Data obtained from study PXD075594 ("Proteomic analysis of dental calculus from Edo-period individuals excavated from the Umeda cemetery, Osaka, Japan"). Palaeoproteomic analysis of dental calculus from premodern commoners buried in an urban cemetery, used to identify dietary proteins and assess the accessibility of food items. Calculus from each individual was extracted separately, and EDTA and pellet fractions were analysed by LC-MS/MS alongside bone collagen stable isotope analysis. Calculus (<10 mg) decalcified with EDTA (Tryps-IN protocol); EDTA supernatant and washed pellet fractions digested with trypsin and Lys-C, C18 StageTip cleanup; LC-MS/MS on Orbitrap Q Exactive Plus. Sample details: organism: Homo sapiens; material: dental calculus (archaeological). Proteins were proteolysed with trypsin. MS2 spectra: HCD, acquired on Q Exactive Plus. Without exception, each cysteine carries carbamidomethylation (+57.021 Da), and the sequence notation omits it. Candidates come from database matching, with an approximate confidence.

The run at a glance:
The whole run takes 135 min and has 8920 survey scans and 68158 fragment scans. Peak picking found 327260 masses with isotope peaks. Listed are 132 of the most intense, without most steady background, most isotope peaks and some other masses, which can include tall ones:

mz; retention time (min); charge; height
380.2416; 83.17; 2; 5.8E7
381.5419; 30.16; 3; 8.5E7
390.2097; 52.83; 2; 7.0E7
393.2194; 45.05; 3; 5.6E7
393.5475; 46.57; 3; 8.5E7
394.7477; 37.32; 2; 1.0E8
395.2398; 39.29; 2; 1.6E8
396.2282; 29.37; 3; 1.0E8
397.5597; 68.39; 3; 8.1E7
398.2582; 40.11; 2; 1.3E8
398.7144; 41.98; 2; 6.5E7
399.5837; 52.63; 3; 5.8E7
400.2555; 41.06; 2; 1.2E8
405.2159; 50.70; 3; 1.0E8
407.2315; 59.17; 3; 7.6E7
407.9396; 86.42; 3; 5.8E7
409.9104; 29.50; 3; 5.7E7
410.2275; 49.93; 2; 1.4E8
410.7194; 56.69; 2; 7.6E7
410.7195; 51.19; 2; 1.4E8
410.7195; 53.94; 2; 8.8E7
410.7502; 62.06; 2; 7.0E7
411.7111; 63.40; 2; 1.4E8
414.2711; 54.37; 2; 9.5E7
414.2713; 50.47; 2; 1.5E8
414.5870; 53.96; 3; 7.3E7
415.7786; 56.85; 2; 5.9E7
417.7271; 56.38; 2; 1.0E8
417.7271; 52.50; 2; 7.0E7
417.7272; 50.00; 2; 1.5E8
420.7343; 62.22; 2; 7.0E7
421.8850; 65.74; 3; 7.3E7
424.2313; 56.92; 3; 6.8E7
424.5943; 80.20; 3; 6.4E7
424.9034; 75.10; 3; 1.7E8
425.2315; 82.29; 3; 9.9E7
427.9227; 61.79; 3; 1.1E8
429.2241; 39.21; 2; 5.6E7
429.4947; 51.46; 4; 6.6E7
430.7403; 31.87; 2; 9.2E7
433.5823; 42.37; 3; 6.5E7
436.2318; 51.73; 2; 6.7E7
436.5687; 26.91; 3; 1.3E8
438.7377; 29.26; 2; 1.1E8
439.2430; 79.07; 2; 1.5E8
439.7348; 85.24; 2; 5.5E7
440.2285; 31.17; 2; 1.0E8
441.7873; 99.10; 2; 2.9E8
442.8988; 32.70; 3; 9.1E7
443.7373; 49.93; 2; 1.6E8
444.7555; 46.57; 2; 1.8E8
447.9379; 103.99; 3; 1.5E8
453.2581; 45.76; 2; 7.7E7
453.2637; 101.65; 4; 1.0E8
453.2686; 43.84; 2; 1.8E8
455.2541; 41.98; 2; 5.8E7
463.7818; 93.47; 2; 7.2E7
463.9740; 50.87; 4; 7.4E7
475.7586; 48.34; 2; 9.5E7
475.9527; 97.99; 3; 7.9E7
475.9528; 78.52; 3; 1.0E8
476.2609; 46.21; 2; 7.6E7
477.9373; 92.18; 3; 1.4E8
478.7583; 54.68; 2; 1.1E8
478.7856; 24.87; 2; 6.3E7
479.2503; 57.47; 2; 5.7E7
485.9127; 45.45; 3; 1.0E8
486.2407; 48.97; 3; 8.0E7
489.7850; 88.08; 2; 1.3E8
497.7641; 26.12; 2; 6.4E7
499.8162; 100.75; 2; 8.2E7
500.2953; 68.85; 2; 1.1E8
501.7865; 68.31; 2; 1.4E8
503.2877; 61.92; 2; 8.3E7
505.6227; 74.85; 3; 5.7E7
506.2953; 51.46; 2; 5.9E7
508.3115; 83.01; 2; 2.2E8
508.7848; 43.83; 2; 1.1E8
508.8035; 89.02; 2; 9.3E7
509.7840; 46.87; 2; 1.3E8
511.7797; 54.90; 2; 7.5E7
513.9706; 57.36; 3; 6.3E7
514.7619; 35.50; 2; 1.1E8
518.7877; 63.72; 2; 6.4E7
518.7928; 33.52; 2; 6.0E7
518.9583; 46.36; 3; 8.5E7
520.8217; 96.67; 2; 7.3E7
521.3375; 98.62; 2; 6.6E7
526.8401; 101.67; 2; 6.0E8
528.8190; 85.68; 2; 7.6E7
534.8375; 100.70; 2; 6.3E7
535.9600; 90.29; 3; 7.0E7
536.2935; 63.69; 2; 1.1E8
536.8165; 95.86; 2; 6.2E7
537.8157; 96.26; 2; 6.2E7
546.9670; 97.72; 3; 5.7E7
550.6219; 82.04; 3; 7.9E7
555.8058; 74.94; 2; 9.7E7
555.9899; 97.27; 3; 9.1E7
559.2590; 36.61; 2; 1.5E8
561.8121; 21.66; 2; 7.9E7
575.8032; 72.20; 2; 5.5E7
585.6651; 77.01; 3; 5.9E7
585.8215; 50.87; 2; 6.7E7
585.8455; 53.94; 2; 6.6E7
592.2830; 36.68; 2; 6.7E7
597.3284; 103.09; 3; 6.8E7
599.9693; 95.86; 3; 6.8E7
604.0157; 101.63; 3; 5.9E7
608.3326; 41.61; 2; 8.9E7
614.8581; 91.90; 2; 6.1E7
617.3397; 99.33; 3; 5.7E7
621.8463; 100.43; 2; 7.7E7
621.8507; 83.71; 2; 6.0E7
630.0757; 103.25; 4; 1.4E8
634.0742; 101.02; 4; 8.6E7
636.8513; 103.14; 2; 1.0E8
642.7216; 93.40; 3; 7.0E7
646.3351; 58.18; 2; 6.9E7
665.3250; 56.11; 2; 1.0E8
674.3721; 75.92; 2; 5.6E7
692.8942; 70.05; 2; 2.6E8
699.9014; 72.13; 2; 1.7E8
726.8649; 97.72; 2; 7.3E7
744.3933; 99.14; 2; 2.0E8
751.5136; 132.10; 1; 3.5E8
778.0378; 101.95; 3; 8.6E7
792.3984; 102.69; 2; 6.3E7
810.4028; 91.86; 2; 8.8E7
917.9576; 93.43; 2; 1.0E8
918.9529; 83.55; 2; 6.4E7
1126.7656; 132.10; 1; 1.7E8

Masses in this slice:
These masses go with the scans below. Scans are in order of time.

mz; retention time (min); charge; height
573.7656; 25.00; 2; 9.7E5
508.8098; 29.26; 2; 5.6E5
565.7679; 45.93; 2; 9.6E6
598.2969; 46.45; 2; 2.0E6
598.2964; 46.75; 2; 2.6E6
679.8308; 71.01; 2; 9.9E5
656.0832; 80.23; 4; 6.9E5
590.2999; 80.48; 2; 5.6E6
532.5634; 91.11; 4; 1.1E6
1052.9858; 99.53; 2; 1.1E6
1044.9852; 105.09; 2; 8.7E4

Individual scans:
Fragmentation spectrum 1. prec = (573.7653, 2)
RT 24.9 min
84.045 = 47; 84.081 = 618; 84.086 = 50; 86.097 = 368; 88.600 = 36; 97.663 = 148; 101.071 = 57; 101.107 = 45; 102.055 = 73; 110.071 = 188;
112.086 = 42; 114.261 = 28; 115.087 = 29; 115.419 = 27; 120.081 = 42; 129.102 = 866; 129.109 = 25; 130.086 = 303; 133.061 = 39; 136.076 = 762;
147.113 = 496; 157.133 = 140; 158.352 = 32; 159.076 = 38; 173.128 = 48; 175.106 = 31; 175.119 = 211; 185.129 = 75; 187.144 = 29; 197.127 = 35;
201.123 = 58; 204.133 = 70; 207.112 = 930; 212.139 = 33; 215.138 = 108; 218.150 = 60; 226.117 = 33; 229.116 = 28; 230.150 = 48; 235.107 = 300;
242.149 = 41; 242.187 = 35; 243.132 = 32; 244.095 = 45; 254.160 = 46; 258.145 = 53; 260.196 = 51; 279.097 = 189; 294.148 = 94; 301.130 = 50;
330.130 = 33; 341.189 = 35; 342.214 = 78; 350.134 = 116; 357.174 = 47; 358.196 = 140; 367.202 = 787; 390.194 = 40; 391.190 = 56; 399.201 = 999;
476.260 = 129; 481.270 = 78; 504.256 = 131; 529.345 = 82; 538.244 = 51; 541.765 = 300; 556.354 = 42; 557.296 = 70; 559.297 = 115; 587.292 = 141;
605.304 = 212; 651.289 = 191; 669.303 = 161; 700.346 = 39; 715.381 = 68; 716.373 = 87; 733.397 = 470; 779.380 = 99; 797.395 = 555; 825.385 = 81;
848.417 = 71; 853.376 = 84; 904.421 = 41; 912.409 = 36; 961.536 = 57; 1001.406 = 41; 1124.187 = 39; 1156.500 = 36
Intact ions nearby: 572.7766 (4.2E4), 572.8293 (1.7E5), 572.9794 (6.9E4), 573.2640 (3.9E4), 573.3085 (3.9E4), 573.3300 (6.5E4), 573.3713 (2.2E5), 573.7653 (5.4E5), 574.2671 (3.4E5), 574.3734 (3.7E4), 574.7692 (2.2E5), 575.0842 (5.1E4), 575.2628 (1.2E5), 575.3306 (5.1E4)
Match: AYDPRSYM[Oxidation]K
Posterior probability: 0.75
Alternatives: none close
Labelled peaks: imm. K-NH3 (84.081); imm. K (101.107); imm. R-NH3 (112.086); y1-H2O (129.102); y1-NH3 (130.086); imm. Y (136.076); y1 (147.113); a2 (207.112); y2-CH4SO (230.150); b2 (235.107); y2 (294.148); b3 (350.134); y6-CH4SO^2+ (367.202); y6-H2O^2+ (390.194); y6^2+ (399.201); internal-PRSY (504.256); y8^2+ (538.244); p-CH4SO^2+ (541.765); internal-PRSYM[Oxidation] (651.289); y5 (700.346); y6-CH4SO (733.397); y6-H2O (779.380); y6 (797.395); a7 (825.385); b7 (853.376); y7 (912.409)

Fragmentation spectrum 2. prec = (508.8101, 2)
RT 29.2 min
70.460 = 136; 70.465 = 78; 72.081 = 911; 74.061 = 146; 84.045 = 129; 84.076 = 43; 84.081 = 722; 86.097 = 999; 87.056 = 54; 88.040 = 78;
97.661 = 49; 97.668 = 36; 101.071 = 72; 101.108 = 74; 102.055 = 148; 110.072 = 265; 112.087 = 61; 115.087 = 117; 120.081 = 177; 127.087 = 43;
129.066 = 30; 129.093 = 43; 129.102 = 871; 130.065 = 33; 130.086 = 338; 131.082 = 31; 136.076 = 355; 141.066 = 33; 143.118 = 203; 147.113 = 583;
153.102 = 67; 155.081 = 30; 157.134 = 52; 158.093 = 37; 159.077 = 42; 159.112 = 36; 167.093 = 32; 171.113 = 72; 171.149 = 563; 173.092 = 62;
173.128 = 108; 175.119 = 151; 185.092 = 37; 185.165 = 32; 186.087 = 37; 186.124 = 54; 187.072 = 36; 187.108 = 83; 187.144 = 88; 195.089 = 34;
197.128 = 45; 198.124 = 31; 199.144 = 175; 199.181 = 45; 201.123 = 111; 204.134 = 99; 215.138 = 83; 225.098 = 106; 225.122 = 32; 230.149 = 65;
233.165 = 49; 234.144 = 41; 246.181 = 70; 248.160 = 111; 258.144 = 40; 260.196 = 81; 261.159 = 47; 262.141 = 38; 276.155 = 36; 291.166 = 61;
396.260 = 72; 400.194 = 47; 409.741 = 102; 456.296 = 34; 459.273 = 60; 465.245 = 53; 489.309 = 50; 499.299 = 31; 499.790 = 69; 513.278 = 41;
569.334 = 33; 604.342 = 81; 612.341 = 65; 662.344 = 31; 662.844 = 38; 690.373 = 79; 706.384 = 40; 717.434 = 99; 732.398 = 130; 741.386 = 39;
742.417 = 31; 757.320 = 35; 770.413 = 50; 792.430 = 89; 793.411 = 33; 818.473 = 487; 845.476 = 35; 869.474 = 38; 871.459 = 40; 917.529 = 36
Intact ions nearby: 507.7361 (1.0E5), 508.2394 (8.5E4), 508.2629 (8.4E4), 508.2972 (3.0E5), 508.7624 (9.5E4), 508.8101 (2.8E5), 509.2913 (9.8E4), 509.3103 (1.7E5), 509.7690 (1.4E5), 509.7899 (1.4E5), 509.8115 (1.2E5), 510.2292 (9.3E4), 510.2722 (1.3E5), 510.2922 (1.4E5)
Match: VVTIN[Deamidated]RVSK
Posterior probability: 0.99
Alternatives: none close
Labelled peaks: imm. V (72.081); imm. T (74.061); imm. K-NH3 (84.081); imm. L/I (86.097); imm. K (101.108); imm. R-NH3 (112.087); y1-H2O (129.102); y1-NH3 (130.086); y1 (147.113); a2 (171.149); b2 (199.144); y2 (234.144); y7^2+ (409.741); y8^2+ (459.273); y4 (489.309); y5 (604.342); y6 (717.434); y7 (818.473); y8 (917.529)

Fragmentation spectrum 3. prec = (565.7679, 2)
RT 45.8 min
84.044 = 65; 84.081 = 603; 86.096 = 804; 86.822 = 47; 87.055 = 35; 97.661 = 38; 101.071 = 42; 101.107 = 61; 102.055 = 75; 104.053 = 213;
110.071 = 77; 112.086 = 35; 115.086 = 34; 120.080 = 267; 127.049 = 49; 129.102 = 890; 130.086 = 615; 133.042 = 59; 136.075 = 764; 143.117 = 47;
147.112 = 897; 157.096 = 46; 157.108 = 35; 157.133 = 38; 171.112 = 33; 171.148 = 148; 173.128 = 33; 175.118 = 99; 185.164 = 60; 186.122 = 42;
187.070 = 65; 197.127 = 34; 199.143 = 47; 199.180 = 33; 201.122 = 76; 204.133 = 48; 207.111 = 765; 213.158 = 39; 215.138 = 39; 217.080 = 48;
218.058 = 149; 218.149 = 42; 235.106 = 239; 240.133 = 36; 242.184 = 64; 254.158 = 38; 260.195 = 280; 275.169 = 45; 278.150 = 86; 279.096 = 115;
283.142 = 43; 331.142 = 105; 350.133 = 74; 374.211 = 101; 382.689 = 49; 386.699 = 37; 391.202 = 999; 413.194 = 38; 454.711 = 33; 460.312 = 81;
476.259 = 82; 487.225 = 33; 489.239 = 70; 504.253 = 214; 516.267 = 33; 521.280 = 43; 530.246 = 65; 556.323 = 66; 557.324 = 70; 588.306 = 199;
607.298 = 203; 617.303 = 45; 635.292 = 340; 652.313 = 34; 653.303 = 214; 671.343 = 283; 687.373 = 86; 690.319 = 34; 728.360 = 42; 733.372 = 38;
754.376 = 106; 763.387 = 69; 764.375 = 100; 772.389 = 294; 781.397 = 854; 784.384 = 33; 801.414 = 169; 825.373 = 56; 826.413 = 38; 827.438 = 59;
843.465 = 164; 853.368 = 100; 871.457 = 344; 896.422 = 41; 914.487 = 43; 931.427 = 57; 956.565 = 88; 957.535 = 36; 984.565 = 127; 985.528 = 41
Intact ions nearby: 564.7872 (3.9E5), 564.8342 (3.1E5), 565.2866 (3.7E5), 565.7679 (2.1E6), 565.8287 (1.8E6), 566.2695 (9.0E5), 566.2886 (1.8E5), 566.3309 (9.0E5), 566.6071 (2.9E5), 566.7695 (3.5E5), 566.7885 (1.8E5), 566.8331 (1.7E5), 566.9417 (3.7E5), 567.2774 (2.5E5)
Match: AYDPRSYMK
Posterior probability: 0.90
Alternatives: none close
Labelled peaks: imm. K-NH3 (84.081); imm. K (101.107); imm. M (104.053); imm. R-NH3 (112.086); y1-H2O (129.102); y1-NH3 (130.086); imm. Y (136.075); y1 (147.112); a2 (207.111); b2 (235.106); y2 (278.150); b3 (350.133); y6-NH3^2+ (382.689); y6^2+ (391.202); internal-PRSY (504.253); y8^2+ (530.246); internal-PRSYM (635.292); b6 (690.319); y6-H2O (763.387); y6-NH3 (764.375); y6 (781.397); y7 (896.422)

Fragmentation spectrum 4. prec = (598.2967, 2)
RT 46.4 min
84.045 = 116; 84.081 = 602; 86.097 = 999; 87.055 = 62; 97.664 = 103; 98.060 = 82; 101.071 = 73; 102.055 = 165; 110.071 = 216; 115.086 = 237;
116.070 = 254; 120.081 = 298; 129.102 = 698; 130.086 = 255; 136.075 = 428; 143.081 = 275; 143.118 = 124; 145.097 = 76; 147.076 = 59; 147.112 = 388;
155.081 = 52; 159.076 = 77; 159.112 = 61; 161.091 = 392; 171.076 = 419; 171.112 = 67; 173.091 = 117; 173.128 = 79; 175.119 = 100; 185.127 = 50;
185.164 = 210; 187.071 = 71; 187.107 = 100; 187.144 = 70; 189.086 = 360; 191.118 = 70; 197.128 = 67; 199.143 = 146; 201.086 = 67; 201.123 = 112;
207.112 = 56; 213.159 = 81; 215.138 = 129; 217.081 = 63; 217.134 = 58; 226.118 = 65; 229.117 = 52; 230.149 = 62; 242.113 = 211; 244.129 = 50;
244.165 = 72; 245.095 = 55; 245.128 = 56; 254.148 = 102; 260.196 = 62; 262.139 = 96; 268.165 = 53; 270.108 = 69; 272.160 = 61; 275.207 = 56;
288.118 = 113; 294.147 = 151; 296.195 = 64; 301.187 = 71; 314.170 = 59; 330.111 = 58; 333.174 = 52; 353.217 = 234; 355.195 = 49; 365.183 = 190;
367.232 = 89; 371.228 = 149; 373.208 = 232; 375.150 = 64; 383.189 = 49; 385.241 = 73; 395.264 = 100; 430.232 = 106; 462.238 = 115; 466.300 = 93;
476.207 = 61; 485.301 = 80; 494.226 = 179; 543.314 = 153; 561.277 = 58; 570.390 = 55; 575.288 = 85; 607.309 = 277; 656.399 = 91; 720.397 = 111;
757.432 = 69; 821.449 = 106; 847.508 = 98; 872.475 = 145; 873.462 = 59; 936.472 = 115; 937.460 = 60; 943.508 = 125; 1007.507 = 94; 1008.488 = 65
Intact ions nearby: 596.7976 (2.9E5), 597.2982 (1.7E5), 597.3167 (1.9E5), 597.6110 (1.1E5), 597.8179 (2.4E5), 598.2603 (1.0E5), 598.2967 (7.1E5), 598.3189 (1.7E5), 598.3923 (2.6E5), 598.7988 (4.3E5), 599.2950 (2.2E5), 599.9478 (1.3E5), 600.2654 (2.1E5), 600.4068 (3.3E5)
Match: STADTLIEAM[Oxidation]K
Posterior probability: 0.99
Alternatives: none close
Labelled peaks: imm. E-H2O (84.045); imm. K-NH3 (84.081); imm. L/I (86.097); imm. E (102.055); y1-H2O (129.102); y1-NH3 (130.086); y1 (147.112); a2 (161.091); b2-H2O (171.076); b2 (189.086); y2-CH4SO (230.149); b3-H2O (242.113); internal-TAD-H2O (270.108); internal-TAD (288.118); y2 (294.147); y3-CH4SO (301.187); internal-IEA (314.170); y3 (365.183); b4 (375.150); y4 (494.226); y5-CH4SO (543.314); y5 (607.309); y6-CH4SO (656.399); y6 (720.397); y7 (821.449); y8-CH4SO (872.475); y8 (936.472); y9-CH4SO (943.508); y9 (1007.507)

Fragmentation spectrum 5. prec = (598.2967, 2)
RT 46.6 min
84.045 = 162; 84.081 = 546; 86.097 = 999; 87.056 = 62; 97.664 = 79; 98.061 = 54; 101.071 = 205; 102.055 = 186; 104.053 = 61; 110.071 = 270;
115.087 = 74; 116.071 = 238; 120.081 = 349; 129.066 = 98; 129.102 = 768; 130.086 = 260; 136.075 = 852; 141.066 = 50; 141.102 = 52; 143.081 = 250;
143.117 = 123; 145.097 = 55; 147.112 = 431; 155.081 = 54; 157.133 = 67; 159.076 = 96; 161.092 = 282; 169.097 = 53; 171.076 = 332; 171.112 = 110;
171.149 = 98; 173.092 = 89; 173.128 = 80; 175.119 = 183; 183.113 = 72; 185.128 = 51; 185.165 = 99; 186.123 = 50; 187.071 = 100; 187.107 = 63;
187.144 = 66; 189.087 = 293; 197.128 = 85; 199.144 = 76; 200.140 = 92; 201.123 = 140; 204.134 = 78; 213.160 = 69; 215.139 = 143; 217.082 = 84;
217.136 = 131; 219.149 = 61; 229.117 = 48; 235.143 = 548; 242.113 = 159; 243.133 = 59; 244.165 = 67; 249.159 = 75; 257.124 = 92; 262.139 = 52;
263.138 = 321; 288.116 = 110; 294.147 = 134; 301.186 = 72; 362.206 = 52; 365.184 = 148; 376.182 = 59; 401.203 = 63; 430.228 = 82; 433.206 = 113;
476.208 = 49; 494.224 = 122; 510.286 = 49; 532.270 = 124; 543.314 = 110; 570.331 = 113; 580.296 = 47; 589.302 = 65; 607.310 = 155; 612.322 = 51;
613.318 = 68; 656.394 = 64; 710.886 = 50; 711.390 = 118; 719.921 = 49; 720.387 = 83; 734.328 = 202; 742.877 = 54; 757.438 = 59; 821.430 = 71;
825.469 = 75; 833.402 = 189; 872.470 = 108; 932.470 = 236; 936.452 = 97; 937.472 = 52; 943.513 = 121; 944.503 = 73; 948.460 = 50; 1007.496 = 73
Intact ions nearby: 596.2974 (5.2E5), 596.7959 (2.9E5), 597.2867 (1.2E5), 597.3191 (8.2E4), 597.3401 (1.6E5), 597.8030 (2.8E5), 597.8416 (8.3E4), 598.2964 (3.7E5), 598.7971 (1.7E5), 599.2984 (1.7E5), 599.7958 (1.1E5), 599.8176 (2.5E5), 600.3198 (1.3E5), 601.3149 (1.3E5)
Same precursor as scan 4 and at about the same time. Shared peaks include scan 4's y1, y2, y3, y4, y5, y6, y7 and y9.
Match: STADTLIEAM[Oxidation]K
Posterior probability: 0.99
Alternatives: none close
Labelled peaks: imm. E-H2O (84.045); imm. K-NH3 (84.081); imm. L/I (86.097); imm. E (102.055); imm. M (104.053); y1-H2O (129.102); y1-NH3 (130.086); y1 (147.112); a2 (161.092); b2-H2O (171.076); b2 (189.087); b3-H2O (242.113); internal-TAD (288.116); y2 (294.147); y3-CH4SO (301.186); y3 (365.184); internal-ADTL (401.203); y4-CH4SO (430.228); b5 (476.208); y4 (494.224); y5-CH4SO (543.314); p-H2O^2+ (589.302); y5 (607.310); y6-CH4SO (656.394); y6 (720.387); y7-CH4SO (757.438); y7 (821.430); y8-CH4SO (872.470); y9-CH4SO (943.513); y9 (1007.496)

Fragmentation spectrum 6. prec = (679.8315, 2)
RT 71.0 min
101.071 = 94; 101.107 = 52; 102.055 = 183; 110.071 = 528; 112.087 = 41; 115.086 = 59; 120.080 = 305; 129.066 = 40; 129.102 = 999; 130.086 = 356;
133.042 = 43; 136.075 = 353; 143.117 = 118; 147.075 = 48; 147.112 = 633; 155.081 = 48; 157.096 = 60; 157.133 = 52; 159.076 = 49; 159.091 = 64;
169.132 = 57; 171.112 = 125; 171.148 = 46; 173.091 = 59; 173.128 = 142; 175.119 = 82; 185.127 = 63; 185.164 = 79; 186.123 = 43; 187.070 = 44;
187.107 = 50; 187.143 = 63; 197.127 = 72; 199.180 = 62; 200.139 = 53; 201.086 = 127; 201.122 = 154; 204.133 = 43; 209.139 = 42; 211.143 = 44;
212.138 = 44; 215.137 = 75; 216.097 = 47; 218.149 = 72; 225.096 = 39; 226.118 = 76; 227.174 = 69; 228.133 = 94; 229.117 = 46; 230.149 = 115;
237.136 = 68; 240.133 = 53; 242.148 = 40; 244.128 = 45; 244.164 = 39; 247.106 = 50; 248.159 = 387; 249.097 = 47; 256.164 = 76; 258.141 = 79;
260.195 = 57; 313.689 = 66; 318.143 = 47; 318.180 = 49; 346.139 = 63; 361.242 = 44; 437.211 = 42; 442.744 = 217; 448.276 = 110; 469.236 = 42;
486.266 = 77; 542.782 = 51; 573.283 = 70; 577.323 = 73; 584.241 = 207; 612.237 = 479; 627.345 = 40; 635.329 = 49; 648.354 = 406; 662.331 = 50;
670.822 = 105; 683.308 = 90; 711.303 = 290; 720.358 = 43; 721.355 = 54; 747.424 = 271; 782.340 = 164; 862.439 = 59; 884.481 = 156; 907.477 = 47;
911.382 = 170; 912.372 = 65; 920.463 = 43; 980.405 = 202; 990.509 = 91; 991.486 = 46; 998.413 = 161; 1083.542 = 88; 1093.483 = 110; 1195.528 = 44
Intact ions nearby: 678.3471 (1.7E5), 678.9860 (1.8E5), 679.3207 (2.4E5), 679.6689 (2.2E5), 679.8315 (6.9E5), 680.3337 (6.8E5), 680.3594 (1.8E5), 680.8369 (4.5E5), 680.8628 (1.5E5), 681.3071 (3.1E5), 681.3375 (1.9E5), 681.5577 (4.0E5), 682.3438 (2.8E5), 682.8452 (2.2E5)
Match: [Gln->pyro-Glu]-QYAEHVAESLTK
Posterior probability: 0.99
Alternatives: none close
Labelled peaks: imm. Q (101.071); imm. K (101.107); imm. E (102.055); imm. H (110.071); y1-H2O (129.102); y1-NH3 (130.086); imm. Y (136.075); internal-VA-CO (143.117); y1 (147.112); internal-VA (171.112); internal-AE-CO (173.091); internal-SL-CO (173.128); internal-LT-CO (187.143); internal-LT-H2O (197.127); internal-AE (201.086); internal-SL (201.122); internal-HV-CO (209.139); internal-LT (215.137); y2-H2O (230.149); internal-HV (237.136); a2 (247.106); y2 (248.159); a3 (318.143); b3 (346.139); y3 (361.242); internal-AEHV (437.211); y8^2+ (442.744); y4 (448.276); y10^2+ (542.782); y5 (577.323); a5 (584.241); b5 (612.237); y6 (648.354); p-H2O^2+ (670.822); a6 (683.308); b6 (711.303); y7 (747.424); b7 (782.340); y8 (884.481); b8 (911.382); b9-H2O (980.405); b9 (998.413); b10-H2O (1093.483); b11-NH3 (1195.528)

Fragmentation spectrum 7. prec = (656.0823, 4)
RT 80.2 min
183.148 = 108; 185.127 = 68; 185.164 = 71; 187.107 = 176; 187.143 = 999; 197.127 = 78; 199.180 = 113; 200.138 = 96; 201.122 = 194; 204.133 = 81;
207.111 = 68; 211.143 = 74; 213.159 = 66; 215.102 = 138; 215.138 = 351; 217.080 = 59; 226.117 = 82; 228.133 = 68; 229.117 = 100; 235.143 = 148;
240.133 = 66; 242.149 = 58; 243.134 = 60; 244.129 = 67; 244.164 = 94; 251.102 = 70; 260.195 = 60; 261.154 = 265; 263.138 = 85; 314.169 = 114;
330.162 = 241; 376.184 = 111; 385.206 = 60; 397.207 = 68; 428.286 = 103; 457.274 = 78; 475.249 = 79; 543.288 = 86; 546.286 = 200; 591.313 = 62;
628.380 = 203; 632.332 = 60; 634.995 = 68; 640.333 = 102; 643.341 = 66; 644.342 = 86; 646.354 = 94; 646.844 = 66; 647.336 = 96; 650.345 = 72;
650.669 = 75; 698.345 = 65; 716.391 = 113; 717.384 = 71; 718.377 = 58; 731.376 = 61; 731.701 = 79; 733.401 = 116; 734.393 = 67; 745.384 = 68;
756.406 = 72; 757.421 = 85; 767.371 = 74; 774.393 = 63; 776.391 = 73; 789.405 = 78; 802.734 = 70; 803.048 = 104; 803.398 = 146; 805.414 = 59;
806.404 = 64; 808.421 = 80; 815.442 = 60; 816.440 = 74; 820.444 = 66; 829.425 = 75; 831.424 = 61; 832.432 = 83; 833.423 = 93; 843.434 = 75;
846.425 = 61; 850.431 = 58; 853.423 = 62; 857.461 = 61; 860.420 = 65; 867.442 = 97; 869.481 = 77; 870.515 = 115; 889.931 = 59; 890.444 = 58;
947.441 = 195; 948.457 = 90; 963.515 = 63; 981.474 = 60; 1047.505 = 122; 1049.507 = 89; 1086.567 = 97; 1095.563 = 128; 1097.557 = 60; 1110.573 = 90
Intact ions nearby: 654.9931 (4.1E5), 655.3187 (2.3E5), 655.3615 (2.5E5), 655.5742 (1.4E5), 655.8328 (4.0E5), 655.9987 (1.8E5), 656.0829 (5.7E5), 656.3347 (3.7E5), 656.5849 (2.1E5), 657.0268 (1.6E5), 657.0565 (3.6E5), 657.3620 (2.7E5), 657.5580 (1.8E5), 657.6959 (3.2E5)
Match: TLDVVAKN[Deamidated]DIEERYAADGIAVDNK at M+1
Posterior probability: 0.90
Alternatives: none close
Labelled peaks: a2 (187.143); b2-H2O (197.127); b2 (215.138); internal-GIA (242.149); y2-NH3 (244.129); y2 (261.154); internal-DVV (314.169); b3 (330.162); y3 (376.184); internal-DVVA (385.206); y4 (475.249); y5 (546.286); b11-H2O^2+ (591.313); y12^2+ (646.844); y19^3+ (698.345); y7 (716.391); y20^3+ (731.376); y14-NH3^2+ (767.371); y22^3+ (802.734); y8 (831.424); y15^2+ (832.432); y16^2+ (889.931); y17^2+ (947.441); b18^2+ (981.474)

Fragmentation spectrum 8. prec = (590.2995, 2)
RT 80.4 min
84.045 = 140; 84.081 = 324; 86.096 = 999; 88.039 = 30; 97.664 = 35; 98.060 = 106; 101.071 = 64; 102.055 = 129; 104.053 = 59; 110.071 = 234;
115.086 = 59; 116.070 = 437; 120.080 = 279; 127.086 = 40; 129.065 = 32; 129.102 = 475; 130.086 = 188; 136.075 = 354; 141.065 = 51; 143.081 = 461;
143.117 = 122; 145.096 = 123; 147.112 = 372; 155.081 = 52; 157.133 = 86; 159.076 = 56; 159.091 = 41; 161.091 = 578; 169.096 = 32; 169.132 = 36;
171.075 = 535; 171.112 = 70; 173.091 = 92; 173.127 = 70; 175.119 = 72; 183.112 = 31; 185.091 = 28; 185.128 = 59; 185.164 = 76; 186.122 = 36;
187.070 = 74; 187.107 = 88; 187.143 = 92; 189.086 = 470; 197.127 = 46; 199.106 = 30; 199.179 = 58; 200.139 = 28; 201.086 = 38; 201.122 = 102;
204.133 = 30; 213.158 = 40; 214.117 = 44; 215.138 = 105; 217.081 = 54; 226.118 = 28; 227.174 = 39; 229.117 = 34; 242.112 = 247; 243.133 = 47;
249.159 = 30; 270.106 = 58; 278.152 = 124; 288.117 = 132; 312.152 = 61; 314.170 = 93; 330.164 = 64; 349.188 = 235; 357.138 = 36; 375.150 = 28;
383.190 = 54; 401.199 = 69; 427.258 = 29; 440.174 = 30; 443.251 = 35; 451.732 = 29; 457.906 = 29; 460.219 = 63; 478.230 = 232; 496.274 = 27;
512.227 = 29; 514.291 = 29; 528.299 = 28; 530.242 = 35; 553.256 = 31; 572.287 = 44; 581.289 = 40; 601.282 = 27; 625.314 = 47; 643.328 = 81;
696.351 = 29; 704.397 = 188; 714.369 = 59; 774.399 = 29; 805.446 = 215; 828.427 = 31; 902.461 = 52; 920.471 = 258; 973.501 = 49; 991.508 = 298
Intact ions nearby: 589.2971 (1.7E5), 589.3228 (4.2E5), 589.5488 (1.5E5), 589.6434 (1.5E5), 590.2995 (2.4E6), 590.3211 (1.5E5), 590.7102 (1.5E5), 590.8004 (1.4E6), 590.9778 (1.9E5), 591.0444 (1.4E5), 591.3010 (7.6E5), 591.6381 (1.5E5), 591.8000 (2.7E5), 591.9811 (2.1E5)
Compared with scan 4, this peptide measures about 15.99 Da lighter. Recurring here: that scan's b2, b4 and y1. Moved by the same mass: scan 4's y2 to 278.152, y3 to 349.188, y4 to 478.230, y6 to 704.397, y7 to 805.446.
Match: STADTLIEAMK
Posterior probability: 0.99
Alternatives: none close
Labelled peaks: imm. E-H2O (84.045); imm. K-NH3 (84.081); imm. L/I (86.096); imm. D (88.039); imm. E (102.055); imm. M (104.053); y1-H2O (129.102); y1-NH3 (130.086); internal-TA-CO (145.096); y1 (147.112); internal-TA-H2O (155.081); internal-AD-CO (159.076); a2 (161.091); b2-H2O (171.075); internal-TA (173.091); internal-AD (187.070); internal-TL-CO (187.143); b2 (189.086); internal-TL-H2O (197.127); internal-LI-CO (199.179); internal-EA (201.086); internal-TL (215.138); internal-DT (217.081); internal-LI (227.174); b3-H2O (242.112); internal-IE (243.133); internal-TAD-H2O (270.106); y2 (278.152); internal-TAD (288.117); internal-DTL-H2O (312.152); internal-IEA (314.170); internal-DTL (330.164); y3 (349.188); b4-H2O (357.138); b4 (375.150); internal-ADTL (401.199); internal-DTLI (443.251); y8-H2O^2+ (451.732); y4-H2O (460.219); y4 (478.230); p-H2O^2+ (581.289); y6 (704.397); y7 (805.446); y8-H2O (902.461); y8 (920.471); y9-H2O (973.501); y9 (991.508)

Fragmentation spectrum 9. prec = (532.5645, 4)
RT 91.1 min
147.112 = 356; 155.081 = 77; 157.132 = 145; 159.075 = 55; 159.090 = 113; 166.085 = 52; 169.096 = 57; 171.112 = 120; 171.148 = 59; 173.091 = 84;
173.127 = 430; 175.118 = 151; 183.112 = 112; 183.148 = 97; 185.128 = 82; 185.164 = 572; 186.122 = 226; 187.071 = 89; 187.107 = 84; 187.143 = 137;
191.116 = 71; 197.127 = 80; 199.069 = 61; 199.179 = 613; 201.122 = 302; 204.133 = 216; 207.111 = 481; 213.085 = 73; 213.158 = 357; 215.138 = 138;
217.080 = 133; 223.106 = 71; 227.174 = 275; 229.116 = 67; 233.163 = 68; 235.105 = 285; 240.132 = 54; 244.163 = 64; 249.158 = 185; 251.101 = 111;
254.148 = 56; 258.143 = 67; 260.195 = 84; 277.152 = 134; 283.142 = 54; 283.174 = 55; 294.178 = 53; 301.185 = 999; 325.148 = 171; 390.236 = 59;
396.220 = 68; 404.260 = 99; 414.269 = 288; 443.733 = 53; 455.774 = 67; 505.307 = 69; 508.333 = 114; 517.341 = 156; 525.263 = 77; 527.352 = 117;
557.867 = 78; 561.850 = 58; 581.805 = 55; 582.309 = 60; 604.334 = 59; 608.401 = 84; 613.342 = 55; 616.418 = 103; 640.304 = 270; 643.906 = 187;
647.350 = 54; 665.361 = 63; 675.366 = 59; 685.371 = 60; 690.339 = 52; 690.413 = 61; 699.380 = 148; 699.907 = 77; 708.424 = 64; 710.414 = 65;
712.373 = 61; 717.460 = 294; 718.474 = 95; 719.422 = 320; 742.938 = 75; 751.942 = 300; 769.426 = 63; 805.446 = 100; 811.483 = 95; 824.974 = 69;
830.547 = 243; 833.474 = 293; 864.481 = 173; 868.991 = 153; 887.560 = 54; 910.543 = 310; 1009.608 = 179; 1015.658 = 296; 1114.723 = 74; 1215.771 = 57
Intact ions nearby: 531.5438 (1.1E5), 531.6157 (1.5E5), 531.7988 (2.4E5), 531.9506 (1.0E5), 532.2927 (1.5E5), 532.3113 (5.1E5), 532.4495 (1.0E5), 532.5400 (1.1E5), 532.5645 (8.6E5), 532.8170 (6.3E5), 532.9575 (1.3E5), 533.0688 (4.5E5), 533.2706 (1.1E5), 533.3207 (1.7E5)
Match: LLYAYSEATVGKITVITRK at M+1
Posterior probability: 0.99
Alternatives: none close
Labelled peaks: y1 (147.112); a2 (199.179); b2 (227.174); internal-TVG-H2O (240.132); internal-TVG (258.143); b3 (390.236); y3 (404.260); y9^2+ (508.333); y4 (517.341); y10^2+ (557.867); y5 (616.418); y12^2+ (643.906); y13-NH3^2+ (699.907); y13^2+ (708.424); y6 (717.460); y14-H2O^2+ (742.938); y14^2+ (751.942); b15^2+ (805.446); y15-NH3^2+ (824.974); y7 (830.547); y15^2+ (833.474); y16^2+ (868.991); y9 (1015.658); y10 (1114.723); y11 (1215.771)

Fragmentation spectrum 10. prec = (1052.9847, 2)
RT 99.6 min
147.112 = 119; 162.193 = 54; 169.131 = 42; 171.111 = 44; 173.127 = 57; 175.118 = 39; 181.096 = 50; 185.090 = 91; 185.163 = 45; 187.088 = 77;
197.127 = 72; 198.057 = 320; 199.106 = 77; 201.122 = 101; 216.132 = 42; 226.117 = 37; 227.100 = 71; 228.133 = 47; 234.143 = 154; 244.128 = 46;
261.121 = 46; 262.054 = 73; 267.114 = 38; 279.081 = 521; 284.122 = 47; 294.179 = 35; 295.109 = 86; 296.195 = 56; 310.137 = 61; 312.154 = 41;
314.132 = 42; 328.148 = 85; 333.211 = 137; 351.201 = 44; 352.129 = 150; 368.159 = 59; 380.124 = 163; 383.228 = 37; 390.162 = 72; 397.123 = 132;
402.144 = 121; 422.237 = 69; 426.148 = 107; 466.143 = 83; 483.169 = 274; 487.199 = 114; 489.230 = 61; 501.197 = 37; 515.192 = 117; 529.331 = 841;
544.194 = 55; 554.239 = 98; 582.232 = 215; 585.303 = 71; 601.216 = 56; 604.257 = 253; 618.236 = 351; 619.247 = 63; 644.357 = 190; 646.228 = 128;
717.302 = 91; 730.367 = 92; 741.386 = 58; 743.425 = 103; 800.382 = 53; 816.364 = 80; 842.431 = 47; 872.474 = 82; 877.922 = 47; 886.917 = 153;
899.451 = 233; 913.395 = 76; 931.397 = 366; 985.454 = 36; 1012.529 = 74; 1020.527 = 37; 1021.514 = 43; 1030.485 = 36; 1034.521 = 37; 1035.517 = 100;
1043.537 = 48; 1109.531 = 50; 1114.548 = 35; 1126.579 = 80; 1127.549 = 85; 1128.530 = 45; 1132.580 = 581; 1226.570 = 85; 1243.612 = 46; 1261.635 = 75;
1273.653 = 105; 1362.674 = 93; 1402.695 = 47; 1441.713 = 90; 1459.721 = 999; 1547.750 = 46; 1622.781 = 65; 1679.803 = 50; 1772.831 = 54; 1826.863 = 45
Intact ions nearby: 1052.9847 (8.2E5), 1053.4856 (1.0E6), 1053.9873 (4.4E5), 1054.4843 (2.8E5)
Match: MM[Oxidation]FGYPTEPYEVDPVVSK
Posterior probability: 0.80
Alternatives: M[Oxidation]MFGYPTEPYEVDPVVSK, 0.20
Same sequence; the site is what is uncertain.
Labelled peaks, assuming the first: y1 (147.112); internal-PV-CO (169.131); internal-PT-CO (171.111); internal-PT-H2O (181.096); internal-PV (197.127); internal-PT (199.106); y2-H2O (216.132); internal-EP (227.100); y2 (234.143); internal-YP (261.121); internal-M[Oxidation]F-CO (267.114); b2 (279.081); internal-M[Oxidation]F (295.109); internal-PVV (296.195); internal-PTE-H2O (310.137); internal-VDP (312.154); internal-PTE (328.148); y3 (333.211); internal-M[Oxidation]FG (352.129); internal-FGY (368.159); internal-PVVS (383.228); internal-EPY (390.162); b3 (426.148); b4 (483.169); internal-PYEV (489.230); internal-M[Oxidation]FGY (515.192); y5 (529.331); b5-CH4SO (582.232); internal-PYEVD (604.257); a5 (618.236); y6 (644.357); b5 (646.228); internal-PTEPYE (717.302); y13^2+ (730.367); y7 (743.425); y8 (872.474); y10 (1132.580); y11-H2O (1243.612); y12 (1362.674); y13-H2O (1441.713); y13 (1459.721); y14 (1622.781); y15 (1679.803); y16 (1826.863)

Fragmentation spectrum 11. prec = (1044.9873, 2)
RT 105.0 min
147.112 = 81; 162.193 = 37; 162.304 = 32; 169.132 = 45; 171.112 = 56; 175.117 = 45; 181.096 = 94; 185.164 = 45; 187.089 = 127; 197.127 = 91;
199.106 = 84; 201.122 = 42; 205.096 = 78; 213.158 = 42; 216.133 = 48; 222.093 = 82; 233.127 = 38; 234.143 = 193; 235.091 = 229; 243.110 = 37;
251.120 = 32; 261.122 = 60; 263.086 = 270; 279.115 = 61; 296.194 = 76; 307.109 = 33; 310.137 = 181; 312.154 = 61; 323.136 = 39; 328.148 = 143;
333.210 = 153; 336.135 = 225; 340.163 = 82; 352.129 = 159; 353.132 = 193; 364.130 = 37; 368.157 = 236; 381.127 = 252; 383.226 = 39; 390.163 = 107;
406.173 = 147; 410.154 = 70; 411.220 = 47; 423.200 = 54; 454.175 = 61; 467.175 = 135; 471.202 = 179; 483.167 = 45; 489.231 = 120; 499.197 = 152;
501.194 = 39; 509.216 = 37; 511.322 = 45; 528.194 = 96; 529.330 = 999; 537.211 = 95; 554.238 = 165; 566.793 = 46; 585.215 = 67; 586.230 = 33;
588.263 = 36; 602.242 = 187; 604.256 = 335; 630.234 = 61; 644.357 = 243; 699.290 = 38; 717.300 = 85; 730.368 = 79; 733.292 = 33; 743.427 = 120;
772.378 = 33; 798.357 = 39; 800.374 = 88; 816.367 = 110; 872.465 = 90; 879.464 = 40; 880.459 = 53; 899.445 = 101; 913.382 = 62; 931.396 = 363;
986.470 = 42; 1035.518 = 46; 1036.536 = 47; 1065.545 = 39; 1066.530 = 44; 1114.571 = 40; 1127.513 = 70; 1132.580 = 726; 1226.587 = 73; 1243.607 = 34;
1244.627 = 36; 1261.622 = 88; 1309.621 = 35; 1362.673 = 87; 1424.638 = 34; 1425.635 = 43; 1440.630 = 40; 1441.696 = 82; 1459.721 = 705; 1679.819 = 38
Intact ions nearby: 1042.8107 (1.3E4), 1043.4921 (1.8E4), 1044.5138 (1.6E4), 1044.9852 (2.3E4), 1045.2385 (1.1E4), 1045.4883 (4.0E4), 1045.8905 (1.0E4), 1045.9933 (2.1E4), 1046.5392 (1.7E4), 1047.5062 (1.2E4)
Match: MMFGYPTEPYEVDPVVSK
Posterior probability: 0.99
Alternatives: none close
Labelled peaks: y1 (147.112); internal-PV-CO (169.132); internal-PT-CO (171.112); internal-PT-H2O (181.096); internal-PV (197.127); internal-PT (199.106); internal-FG (205.096); y2-H2O (216.133); internal-YP-CO (233.127); y2 (234.143); a2 (235.091); internal-MF-CO (251.120); internal-YP (261.122); b2 (263.086); internal-MF (279.115); internal-PVV (296.194); internal-PTE-H2O (310.137); internal-VDP (312.154); internal-PTE (328.148); y3 (333.210); internal-MFG (336.135); internal-FGY (368.157); internal-PVVS (383.226); internal-EPY (390.163); b3 (410.154); internal-VDPV (411.220); b4 (467.175); internal-PYEV (489.231); internal-MFGY (499.197); y5-H2O (511.322); y5 (529.330); y10^2+ (566.793); internal-PTEPY (588.263); a5 (602.242); internal-PYEVD (604.256); b5 (630.234); y6 (644.357); internal-PTEPYE (717.300); y13^2+ (730.368); y7 (743.427); y8 (872.465); y9 (1035.518); y10-H2O (1114.571); y10 (1132.580); y11-H2O (1243.607); y11 (1261.622); y12 (1362.673); y13 (1459.721)

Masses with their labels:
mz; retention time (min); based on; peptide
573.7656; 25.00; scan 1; AYDPRSYM[Oxidation]K (uncertain)
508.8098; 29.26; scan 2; VVTIN[Deamidated]RVSK
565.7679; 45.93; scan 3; AYDPRSYMK
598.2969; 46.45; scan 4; STADTLIEAM[Oxidation]K
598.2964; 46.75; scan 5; STADTLIEAM[Oxidation]K
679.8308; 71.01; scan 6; [Gln->pyro-Glu]-QYAEHVAESLTK
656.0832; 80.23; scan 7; TLDVVAKN[Deamidated]DIEERYAADGIAVDNK at M+1
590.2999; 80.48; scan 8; STADTLIEAMK
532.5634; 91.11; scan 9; LLYAYSEATVGKITVITRK at M+1
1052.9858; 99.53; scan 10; MM[Oxidation]FGYPTEPYEVDPVVSK (site uncertain)
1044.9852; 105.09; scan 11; MMFGYPTEPYEVDPVVSK